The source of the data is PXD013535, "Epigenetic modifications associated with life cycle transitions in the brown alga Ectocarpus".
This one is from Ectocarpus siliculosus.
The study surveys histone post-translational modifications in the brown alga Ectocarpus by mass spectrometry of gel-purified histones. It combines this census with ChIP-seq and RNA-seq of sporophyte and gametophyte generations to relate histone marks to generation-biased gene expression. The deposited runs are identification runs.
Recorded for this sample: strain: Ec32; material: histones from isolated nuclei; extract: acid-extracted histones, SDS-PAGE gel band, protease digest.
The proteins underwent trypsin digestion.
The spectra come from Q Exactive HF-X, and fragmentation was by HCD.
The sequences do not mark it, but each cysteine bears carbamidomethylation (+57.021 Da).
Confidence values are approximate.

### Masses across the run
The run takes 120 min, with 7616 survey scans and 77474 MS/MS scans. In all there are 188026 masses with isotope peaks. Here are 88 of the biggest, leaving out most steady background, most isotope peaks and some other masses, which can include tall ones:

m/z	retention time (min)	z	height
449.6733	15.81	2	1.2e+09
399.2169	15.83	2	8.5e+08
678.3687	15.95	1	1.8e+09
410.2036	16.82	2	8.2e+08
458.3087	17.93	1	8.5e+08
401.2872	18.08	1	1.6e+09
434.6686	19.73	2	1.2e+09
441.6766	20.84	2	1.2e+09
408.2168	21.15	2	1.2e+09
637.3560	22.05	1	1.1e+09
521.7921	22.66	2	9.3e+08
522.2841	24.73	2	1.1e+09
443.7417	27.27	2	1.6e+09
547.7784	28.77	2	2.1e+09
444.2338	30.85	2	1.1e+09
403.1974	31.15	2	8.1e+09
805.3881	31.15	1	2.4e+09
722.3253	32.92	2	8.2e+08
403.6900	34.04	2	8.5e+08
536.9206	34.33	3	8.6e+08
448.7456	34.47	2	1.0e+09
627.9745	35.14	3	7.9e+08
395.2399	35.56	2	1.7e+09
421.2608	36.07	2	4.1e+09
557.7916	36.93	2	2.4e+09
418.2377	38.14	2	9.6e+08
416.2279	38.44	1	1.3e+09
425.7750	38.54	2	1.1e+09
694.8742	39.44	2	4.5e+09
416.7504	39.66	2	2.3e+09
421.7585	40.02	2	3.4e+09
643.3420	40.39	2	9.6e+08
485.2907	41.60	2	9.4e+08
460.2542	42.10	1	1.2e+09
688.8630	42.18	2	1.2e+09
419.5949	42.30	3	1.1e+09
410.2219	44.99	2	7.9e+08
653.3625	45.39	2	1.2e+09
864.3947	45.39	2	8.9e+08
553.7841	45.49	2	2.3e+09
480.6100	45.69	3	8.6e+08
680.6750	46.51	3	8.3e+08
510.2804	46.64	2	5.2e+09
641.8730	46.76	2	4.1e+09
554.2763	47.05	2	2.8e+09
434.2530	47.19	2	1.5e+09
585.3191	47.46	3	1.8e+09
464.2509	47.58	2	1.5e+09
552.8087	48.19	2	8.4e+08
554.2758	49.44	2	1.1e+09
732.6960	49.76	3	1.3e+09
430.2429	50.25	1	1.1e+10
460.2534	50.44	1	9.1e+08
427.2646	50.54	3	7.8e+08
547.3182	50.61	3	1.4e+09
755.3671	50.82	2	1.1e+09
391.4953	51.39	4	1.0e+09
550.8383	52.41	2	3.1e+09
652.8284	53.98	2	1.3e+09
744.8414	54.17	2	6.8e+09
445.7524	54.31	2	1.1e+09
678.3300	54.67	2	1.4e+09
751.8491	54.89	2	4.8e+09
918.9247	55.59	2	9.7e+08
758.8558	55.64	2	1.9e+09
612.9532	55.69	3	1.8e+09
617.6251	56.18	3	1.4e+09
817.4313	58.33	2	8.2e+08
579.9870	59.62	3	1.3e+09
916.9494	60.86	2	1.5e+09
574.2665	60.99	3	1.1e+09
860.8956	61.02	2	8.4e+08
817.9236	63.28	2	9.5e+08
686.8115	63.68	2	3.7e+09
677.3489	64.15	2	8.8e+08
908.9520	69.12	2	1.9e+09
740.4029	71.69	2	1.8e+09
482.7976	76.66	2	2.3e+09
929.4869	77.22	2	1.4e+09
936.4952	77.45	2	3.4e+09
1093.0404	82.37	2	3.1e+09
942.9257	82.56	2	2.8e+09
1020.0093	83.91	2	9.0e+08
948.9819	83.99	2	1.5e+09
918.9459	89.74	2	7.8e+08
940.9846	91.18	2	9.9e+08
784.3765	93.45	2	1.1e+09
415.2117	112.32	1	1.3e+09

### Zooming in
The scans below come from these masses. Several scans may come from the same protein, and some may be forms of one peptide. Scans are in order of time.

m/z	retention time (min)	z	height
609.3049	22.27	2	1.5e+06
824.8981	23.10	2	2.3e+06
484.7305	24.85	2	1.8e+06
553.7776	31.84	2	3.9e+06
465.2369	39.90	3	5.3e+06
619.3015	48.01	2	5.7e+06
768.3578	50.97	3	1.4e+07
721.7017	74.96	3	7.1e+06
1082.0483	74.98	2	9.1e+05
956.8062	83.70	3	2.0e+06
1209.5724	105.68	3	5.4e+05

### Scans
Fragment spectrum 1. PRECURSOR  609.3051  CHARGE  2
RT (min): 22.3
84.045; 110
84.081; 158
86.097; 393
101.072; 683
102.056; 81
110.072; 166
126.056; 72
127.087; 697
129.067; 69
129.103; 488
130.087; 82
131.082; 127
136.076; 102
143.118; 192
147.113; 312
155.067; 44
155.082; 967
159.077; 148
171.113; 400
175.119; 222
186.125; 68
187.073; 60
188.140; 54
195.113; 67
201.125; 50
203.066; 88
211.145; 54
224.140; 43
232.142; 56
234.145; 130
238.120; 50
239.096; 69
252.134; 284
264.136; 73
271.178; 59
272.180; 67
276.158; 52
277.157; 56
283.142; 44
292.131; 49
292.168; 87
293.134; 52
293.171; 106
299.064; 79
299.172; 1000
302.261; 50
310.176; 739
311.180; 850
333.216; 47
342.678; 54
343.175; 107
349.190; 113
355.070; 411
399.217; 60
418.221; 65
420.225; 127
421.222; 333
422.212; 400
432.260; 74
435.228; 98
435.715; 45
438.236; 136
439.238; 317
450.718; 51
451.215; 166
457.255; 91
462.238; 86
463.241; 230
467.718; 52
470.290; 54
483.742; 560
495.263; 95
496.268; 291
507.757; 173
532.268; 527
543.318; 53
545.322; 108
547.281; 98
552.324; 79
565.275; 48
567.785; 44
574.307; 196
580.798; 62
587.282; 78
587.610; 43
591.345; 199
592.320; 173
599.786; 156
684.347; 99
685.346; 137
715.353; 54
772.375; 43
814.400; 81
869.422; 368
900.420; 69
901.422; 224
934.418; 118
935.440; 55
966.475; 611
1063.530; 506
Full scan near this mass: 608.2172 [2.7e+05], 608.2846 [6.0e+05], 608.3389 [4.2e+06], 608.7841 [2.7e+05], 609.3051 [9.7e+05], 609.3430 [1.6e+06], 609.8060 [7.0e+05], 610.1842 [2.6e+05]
Interpretation: GPPPPGPAGNNSR
Confidence: almost certain
Identified fragments:
a_2 127.087
b_2 155.082
y_1 175.119
a_3 224.140
b_3 252.134
internal-GPAG 283.142
internal-PPP 292.168
b_4 349.190
internal-PPGPA 420.225
y_10²⁺ 483.742
y_11²⁺ 532.268
y_12²⁺ 580.798
y_7 715.353
y_8 772.375
y_9 869.422
y_10 966.475
y_11 1063.530
Probable second peptide in the scan: SDISEHDSVAR (2+), giving b_2 203.066, y_4 432.260, y_5 547.281, y_6 684.347, y_8 900.420

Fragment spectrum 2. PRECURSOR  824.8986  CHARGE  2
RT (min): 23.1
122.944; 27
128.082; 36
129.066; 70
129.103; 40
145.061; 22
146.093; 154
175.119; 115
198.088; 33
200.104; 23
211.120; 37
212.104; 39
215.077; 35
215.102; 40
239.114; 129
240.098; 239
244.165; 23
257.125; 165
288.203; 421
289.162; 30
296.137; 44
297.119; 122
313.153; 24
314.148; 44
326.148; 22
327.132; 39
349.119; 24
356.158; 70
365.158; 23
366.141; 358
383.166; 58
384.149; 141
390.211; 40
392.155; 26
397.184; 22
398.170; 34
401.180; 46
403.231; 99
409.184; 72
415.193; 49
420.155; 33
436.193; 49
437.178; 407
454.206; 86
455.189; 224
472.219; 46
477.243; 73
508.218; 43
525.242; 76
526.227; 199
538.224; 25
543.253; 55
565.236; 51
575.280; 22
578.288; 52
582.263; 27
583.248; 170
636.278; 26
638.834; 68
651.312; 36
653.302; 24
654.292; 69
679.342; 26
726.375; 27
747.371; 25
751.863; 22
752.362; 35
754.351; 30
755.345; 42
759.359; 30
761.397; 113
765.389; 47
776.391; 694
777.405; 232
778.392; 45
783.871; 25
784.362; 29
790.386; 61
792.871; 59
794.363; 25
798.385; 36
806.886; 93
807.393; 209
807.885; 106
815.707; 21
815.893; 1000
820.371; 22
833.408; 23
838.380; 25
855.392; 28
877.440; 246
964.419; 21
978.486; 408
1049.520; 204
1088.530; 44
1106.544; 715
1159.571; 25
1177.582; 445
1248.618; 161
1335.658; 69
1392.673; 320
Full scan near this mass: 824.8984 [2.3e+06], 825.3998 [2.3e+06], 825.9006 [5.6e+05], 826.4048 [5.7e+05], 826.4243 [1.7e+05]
Interpretation: QQGSAAGATTPTTSTNR
Confidence: almost certain
Identified fragments:
internal-AG 129.066
internal-GS 145.061
y_1 175.119
internal-AAG 200.104
b_2-H2O 239.114
b_2-NH3 240.098
b_2 257.125
y_2 289.162
b_3-H2O 296.137
b_3-NH3 297.119
b_3 314.148
b_4-H2O 383.166
b_4-NH3 384.149
y_3 390.211
b_4 401.180
b_5-H2O 454.206
b_5-NH3 455.189
b_5 472.219
y_4 477.243
b_6-H2O 525.242
b_6-NH3 526.227
b_6 543.253
y_5 578.288
b_7-H2O 582.263
b_7-NH3 583.248
b_8-H2O 653.302
b_8-NH3 654.292
y_6 679.342
y_16-H2O²⁺ 751.863
y_16-NH3²⁺ 752.362
b_9-H2O 754.351
y_7-NH3 759.359
y_7 776.391
p-H2O²⁺ 815.893
b_10-H2O 855.392
y_8 877.440
y_9 978.486
y_10 1049.520
y_11-H2O 1088.530
y_11 1106.544
y_12-H2O 1159.571
y_12 1177.582
y_13 1248.618
y_14 1335.658
y_15 1392.673

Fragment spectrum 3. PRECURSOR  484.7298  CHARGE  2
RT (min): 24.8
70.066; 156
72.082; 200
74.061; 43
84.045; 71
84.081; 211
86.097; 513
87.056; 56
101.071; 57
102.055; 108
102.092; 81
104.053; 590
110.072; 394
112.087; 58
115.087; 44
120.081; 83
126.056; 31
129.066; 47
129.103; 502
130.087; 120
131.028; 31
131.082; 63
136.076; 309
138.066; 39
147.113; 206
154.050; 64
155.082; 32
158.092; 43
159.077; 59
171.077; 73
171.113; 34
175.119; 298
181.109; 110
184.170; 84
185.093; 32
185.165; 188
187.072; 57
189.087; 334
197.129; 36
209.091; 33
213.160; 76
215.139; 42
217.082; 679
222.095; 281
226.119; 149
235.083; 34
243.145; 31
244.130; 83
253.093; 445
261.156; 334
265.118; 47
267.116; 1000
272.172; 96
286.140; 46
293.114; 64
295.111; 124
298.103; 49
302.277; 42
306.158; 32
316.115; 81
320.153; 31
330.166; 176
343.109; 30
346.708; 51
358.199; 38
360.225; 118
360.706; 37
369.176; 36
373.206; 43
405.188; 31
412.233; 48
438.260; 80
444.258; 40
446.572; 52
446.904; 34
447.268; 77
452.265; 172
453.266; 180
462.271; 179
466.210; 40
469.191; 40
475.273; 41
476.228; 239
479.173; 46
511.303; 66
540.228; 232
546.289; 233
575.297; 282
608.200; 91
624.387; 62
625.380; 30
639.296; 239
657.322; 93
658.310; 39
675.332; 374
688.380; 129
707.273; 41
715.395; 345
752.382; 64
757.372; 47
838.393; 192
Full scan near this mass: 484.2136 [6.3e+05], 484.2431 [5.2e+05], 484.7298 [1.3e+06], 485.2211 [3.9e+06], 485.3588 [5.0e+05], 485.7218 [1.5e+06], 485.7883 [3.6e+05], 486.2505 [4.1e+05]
Interpretation: SEIVAM[+15.9949]M[+15.9949]R
Confidence: almost certain
Identified fragments:
imm(V) 72.082
imm(E-H2O) 84.045
imm(L/I) 86.097
imm(E) 102.055
imm(M) 104.053
imm(R-NH3) 112.087
y_1-NH3 158.092
y_1 175.119
a_2 189.087
b_2 217.082
y_5²⁺ 320.153
b_3 330.166
y_3 469.191
y_4-CH4SO 476.228
y_4 540.228
y_5-CH4SO 575.297
y_5 639.296
y_6-CH4SO 688.380
y_6 752.382
Probable second peptide in the scan: MYEGEVNK (2+), giving y_1 147.113, y_2 261.156, b_2 295.111, y_3 360.225, y_5 546.289, y_6 675.332, y_7 838.393

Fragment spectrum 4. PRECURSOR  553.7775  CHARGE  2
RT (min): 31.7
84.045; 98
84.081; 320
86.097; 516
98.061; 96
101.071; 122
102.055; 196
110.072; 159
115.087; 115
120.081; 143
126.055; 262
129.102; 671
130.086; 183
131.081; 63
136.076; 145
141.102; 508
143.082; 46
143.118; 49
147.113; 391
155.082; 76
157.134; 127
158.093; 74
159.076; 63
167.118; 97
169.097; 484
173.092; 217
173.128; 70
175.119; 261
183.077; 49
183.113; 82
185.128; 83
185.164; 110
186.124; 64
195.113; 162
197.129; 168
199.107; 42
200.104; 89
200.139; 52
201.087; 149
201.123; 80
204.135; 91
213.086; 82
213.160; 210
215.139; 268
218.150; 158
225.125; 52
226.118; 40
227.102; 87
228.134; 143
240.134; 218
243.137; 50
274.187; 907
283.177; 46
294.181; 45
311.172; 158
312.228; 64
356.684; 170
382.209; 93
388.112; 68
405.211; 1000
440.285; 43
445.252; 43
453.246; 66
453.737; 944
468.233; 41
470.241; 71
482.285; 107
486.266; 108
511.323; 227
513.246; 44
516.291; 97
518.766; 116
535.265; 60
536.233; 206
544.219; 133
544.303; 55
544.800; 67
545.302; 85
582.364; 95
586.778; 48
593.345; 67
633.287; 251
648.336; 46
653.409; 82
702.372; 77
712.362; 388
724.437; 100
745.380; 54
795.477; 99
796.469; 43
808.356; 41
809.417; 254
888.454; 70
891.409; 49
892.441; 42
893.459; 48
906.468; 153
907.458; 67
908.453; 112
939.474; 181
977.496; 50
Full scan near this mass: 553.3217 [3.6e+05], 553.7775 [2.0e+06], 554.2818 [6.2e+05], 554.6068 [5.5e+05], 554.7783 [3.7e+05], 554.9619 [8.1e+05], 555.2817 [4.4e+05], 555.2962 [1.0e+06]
Interpretation: AEPPPEPDVR
Confidence: highly likely
Identified fragments:
imm(E-H2O) 84.045
imm(E) 102.055
y_1-NH3 158.093
a_2 173.092
y_1 175.119
b_2-H2O 183.077
b_2 201.087
y_2 274.187
y_6²⁺ 356.684
y_7²⁺ 405.211
y_8²⁺ 453.737
y_4 486.266
internal-PPEPD 536.233
internal-PPPEPD 633.287
y_6 712.362
y_7 809.417
y_8-H2O 888.454
y_8 906.468

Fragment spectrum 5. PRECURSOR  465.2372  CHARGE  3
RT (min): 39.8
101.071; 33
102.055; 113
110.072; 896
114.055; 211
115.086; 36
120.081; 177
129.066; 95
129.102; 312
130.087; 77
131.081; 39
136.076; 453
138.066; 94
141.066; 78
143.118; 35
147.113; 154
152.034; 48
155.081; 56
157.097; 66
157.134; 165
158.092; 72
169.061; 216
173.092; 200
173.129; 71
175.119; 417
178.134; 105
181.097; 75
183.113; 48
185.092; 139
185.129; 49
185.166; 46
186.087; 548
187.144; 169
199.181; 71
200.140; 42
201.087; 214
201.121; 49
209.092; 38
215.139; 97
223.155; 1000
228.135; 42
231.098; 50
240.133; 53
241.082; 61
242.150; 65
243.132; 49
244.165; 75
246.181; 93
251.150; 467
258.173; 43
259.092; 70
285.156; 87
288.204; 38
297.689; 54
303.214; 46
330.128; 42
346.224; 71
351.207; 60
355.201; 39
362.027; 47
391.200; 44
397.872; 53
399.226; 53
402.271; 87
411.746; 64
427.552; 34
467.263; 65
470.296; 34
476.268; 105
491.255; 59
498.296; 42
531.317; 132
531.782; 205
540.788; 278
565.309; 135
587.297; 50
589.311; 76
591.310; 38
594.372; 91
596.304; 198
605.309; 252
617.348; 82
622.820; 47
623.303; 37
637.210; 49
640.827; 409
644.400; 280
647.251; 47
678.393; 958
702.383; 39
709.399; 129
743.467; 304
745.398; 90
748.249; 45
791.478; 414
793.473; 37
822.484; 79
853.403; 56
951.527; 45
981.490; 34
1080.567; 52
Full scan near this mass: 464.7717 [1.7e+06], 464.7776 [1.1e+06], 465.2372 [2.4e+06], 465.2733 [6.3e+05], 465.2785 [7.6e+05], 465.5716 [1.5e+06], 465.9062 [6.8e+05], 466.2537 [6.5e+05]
Interpretation: [+42.0106]-AAEEELDKYKR
Confidence: almost certain
Identified fragments:
imm(E) 102.055
b_1 114.055
imm(Y) 136.076
a_2 157.097
y_1-NH3 158.092
y_1 175.119
b_2 185.092
y_4²⁺ 297.689
y_2 303.214
internal-AEE 330.128
y_5²⁺ 355.201
y_6²⁺ 411.746
y_10³⁺ 427.552
y_7-H2O²⁺ 467.263
y_7²⁺ 476.268
y_8-H2O²⁺ 531.782
y_8²⁺ 540.788
y_4 594.372
y_9-H2O²⁺ 596.304
y_9²⁺ 605.309
y_10²⁺ 640.827
y_5 709.399
y_6 822.484
y_7 951.527
y_8 1080.567

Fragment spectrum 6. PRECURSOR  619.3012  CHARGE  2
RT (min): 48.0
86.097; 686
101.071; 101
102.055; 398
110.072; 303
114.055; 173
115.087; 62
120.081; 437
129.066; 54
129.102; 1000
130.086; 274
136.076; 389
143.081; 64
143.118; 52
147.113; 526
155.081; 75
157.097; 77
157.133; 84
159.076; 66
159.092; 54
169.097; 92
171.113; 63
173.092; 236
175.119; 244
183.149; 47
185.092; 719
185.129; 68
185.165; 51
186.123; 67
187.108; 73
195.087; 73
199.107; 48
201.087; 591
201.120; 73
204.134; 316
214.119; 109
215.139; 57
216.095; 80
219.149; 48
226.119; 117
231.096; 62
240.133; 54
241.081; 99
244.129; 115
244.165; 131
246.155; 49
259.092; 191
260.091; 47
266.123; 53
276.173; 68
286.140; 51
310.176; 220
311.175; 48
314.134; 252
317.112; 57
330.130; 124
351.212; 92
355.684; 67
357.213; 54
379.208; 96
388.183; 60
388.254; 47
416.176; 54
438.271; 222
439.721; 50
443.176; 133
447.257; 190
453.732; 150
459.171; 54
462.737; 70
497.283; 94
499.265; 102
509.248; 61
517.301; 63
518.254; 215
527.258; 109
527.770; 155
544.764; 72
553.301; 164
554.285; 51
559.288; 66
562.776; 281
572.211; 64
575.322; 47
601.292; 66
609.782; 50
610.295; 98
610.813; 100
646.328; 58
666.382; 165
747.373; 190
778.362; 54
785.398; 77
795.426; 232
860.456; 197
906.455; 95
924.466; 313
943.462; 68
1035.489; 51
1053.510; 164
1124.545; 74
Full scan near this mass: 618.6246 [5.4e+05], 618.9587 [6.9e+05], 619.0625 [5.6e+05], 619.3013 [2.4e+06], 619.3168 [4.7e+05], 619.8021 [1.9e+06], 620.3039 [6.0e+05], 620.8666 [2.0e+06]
Relative to scan 5, the neutral mass is about 156.10 Da lighter. Recurring here: that scan's b_1 and b_2. Moved by the same mass: that scan's y_2 to 147.113 (y_1 here), y_4 to 438.271 (y_3 here), y_5 to 553.301 (y_4 here), y_6 to 666.382 (y_5 here), y_7 to 795.426 (y_6 here).
Interpretation: [+42.0106]-AAEEELDKYK
Confidence: almost certain
Identified fragments:
imm(L/I) 86.097
imm(E) 102.055
b_1 114.055
y_1-H2O 129.102
y_1-NH3 130.086
imm(Y) 136.076
y_1 147.113
a_2 157.097
internal-AE-CO 173.092
b_2 185.092
internal-AE 201.087
internal-EE-CO 231.096
internal-EE-H2O 241.081
internal-DK 244.129
internal-EE 259.092
a_3 286.140
y_2 310.176
b_3 314.134
internal-AEE 330.130
internal-LDK 357.213
y_3 438.271
b_4 443.176
y_7-H2O²⁺ 453.732
internal-AEEE 459.171
y_7²⁺ 462.737
y_8-H2O²⁺ 518.254
y_8²⁺ 527.258
y_4 553.301
y_9²⁺ 562.776
p-H2O²⁺ 610.295
y_5 666.382
y_6 795.426
y_7-H2O 906.455
y_7 924.466
y_8 1053.510
y_9 1124.545

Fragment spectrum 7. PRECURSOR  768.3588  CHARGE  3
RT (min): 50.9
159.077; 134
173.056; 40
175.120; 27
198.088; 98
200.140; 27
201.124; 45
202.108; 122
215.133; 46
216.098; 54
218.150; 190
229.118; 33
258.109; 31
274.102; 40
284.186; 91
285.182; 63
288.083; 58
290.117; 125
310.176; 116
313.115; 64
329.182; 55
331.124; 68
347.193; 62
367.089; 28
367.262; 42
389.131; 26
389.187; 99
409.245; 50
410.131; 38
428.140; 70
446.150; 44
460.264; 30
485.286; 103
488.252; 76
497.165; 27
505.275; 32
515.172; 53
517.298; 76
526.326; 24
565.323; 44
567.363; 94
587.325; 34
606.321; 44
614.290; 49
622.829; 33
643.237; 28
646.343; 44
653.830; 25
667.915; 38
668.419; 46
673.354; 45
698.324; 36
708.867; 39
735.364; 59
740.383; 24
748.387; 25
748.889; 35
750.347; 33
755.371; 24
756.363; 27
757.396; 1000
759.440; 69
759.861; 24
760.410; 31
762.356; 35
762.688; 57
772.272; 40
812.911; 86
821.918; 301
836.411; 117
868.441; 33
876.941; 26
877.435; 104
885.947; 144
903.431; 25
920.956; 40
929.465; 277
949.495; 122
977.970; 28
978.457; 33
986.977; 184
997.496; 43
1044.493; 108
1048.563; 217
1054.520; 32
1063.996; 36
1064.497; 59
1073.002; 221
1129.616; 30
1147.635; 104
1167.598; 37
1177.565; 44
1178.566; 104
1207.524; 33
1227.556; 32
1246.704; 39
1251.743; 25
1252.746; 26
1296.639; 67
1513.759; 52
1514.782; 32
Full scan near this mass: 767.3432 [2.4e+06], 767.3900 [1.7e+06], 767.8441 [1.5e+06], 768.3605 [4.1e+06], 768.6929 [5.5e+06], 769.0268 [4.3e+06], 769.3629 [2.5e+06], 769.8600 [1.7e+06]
Interpretation: no confident match
Part of the spectrum fits: AAM[+15.9949]VVVLTETGTTAR (2+), giving y_1 175.120, b_3 290.117, b_4 389.187, b_5 488.252, y_5 505.275, b_6 587.325, y_6 606.321, y_7 735.364, y_8 836.411, y_9 949.495, y_10 1048.563, y_11 1147.635, y_12 1246.704

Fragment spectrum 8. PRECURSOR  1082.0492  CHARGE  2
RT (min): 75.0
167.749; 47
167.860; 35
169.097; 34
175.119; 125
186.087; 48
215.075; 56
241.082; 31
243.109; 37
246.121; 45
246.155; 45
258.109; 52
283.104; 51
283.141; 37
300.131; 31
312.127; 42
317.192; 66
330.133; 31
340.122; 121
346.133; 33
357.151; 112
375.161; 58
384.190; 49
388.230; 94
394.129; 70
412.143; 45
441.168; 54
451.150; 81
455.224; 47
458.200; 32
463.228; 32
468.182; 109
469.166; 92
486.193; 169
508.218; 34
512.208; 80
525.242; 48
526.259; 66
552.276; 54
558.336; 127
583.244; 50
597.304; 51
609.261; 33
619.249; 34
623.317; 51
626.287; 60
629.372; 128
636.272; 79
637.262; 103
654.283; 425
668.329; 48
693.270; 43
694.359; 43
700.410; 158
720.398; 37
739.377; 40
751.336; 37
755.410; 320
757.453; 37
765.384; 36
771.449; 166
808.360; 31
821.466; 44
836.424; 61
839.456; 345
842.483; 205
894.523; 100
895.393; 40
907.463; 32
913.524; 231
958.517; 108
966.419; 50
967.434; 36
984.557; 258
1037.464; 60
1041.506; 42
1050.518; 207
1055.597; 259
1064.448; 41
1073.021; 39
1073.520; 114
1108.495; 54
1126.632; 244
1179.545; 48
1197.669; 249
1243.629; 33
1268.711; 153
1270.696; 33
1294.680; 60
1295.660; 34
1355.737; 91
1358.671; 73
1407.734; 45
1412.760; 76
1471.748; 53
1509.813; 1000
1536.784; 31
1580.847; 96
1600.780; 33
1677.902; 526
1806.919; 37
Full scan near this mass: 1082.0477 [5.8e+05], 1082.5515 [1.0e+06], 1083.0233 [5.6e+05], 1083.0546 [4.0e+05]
Interpretation: GGGGQEPAPGSAAAAAAAAAAGLAAAR
Confidence: almost certain
Identified fragments:
internal-PA 169.097
y_1 175.119
internal-GQ 186.087
internal-GGQ 243.109
y_2 246.155
internal-QE 258.109
internal-GGGQ 300.131
y_3 317.192
b_5-NH3 340.122
b_5 357.151
internal-PGSAA 384.190
y_4 388.230
internal-PGSAAA 455.224
a_6 458.200
b_6-H2O 468.182
b_6-NH3 469.166
b_6 486.193
y_6 558.336
b_7 583.244
a_8 626.287
y_7 629.372
b_8-H2O 636.272
b_8-NH3 637.262
b_8 654.283
y_8 700.410
b_9 751.336
y_19²⁺ 755.410
y_9 771.449
b_10 808.360
y_21²⁺ 839.456
y_10 842.483
b_11 895.393
y_11 913.524
b_12 966.419
y_12 984.557
b_13 1037.464
y_13 1055.597
b_14 1108.495
y_14 1126.632
b_15 1179.545
y_15 1197.669
y_16 1268.711
y_17 1355.737
y_18 1412.760
y_19 1509.813
y_20 1580.847
y_21 1677.902

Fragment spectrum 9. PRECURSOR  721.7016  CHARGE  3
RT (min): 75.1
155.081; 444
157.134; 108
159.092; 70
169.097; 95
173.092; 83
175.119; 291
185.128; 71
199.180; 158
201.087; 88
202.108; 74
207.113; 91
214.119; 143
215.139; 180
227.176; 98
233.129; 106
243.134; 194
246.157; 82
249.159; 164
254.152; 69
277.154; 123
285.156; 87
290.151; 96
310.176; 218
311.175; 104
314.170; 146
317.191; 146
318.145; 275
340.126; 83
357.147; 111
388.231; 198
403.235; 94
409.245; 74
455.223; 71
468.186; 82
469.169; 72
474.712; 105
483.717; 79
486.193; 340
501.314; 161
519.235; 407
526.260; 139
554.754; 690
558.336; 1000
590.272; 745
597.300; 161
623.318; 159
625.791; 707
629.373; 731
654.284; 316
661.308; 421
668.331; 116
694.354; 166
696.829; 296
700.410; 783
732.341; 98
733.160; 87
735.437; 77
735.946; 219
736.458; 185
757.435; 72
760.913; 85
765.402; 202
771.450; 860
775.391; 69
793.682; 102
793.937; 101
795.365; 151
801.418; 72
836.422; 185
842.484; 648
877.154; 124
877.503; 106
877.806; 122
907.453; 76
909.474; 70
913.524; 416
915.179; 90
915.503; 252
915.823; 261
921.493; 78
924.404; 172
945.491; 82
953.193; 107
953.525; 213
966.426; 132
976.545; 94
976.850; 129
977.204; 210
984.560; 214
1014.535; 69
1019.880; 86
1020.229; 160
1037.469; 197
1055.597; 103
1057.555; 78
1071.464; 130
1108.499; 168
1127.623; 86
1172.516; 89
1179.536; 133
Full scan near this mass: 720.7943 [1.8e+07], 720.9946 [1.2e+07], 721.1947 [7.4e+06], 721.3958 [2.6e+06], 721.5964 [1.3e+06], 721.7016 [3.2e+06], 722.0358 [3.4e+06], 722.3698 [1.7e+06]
Same neutral mass as scan 8, at another charge and at about the same time. The peaks in common include that scan's y_6, y_7, y_8, y_9, y_10, y_11, y_12 and y_13.
Interpretation: GGGGQEPAPGSAAAAAAAAAAGLAAAR
Confidence: almost certain
Identified fragments:
y_1 175.119
internal-AAA 214.119
y_2 246.157
internal-AAAA 285.156
y_3 317.191
b_5-NH3 340.126
b_5 357.147
y_4 388.231
internal-PGSAAA 455.223
b_6-H2O 468.186
b_6-NH3 469.169
b_6 486.193
y_5 501.314
y_6 558.336
y_7 629.373
b_8 654.284
y_8 700.410
y_9 771.450
y_10 842.484
y_11 913.524
b_12 966.426
y_12 984.560
b_13 1037.469
y_13 1055.597
b_14 1108.499
b_15 1179.536

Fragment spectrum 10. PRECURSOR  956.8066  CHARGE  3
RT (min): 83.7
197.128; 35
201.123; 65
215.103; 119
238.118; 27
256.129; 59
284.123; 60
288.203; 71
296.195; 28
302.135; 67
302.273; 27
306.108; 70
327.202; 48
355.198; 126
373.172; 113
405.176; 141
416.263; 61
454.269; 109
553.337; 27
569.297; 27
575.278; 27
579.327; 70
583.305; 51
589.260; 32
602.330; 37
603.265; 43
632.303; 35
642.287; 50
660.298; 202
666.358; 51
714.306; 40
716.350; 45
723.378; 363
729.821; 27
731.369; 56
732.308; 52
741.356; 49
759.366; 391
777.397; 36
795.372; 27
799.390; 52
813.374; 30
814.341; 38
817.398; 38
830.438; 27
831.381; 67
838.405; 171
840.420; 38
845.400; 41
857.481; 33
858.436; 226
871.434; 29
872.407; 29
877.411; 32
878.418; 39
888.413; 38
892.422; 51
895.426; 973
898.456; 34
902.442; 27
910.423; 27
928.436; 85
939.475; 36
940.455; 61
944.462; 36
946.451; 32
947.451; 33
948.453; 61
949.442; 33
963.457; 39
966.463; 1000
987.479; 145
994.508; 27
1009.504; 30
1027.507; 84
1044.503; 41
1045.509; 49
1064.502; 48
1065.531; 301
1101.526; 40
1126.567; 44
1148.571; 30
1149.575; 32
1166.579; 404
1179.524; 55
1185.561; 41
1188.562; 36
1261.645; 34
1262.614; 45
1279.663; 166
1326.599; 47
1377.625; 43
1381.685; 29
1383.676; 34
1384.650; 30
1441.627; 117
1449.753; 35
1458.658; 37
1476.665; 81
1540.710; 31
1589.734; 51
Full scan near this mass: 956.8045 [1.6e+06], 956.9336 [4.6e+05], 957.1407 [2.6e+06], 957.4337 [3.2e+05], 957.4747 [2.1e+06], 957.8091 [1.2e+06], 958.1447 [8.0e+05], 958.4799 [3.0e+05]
Interpretation: no confident match

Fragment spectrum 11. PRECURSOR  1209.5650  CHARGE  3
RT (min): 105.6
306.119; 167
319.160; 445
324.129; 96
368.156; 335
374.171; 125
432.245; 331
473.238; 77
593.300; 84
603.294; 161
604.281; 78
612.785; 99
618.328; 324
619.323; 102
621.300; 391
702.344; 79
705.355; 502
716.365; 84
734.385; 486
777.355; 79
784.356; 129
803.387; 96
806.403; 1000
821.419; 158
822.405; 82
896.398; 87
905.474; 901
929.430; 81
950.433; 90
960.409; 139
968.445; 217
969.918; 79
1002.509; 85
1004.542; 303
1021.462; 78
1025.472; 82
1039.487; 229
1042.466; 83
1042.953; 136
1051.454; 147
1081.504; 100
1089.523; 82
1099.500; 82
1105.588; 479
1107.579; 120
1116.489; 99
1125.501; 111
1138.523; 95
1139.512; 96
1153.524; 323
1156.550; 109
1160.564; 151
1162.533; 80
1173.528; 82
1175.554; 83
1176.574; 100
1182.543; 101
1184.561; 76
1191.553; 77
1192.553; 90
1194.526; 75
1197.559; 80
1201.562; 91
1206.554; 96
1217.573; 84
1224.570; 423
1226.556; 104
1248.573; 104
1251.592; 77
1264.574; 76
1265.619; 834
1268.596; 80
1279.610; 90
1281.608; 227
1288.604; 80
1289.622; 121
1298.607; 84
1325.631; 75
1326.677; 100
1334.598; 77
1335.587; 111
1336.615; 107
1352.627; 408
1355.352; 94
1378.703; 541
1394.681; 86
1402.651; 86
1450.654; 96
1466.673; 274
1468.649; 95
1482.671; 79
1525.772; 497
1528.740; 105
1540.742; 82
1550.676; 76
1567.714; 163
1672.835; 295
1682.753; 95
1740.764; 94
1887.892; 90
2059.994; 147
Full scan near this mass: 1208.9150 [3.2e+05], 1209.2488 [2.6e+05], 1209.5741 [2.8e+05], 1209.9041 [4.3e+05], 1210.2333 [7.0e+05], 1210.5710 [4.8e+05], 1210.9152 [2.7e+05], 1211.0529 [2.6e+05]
Interpretation: HTEPGVLSM[+15.9949]ANAGANTNGSQFFLCTVVTSWLDGK as its M+1 isotope
Confidence: highly likely
Identified fragments:
y_3 319.160
b_3 368.156
y_4 432.245
a_6 593.300
b_6-H2O 603.294
b_12-NH3²⁺ 604.281
b_12²⁺ 612.785
y_5 618.328
b_6 621.300
y_6 705.355
b_7-H2O 716.365
b_7 734.385
b_16²⁺ 784.356
y_7 806.403
b_8 821.419
y_8 905.474
b_9-H2O 950.433
b_9 968.445
y_9 1004.542
b_10 1039.487
b_21-NH3²⁺ 1042.466
y_10 1105.588
b_11 1153.524
b_12-CH4SO 1160.564
y_22²⁺ 1201.562
b_12-H2O 1206.554
b_12 1224.570
b_13-NH3 1264.574
y_11 1265.619
b_14-NH3 1335.587
b_14 1352.627
y_12 1378.703
b_15 1466.673
y_13 1525.772
b_16-NH3 1550.676
b_16 1567.714
y_14 1672.835

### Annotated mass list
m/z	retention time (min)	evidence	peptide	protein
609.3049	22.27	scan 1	GPPPPGPAGNNSR	Uncharacterized protein (D7FYX2)
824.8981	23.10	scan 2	QQGSAAGATTPTTSTNR	Uncharacterized protein (D7FYX2)
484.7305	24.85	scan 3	SEIVAM[+15.9949]M[+15.9949]R	Uncharacterized protein (D7FYX2)
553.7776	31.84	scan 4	AEPPPEPDVR	Uncharacterized protein (D7FYX2)
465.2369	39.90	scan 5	[+42.0106]-AAEEELDKYKR	Uncharacterized protein (D7FYX2)
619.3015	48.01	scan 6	[+42.0106]-AAEEELDKYK	Uncharacterized protein (D7FYX2)
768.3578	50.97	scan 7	unassigned	-
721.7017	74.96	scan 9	GGGGQEPAPGSAAAAAAAAAAGLAAAR	Uncharacterized protein (D7FYX2)
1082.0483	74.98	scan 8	GGGGQEPAPGSAAAAAAAAAAGLAAAR	Uncharacterized protein (D7FYX2)
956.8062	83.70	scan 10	unassigned	-
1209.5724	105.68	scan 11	HTEPGVLSM[+15.9949]ANAGANTNGSQFFLCTVVTSWLDGK as its M+1 isotope	Peptidyl-prolyl cis-trans isomerase (D8LET8)

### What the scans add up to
- Scans 1, 2, 3, 4, 5, 6, 8 and 9: 7 peptides of Uncharacterized protein (Esi_0035_0125, D7FYX2). These scans cover residues 2-12, 44-73, 133-159 and 164-181 of its 220 residues.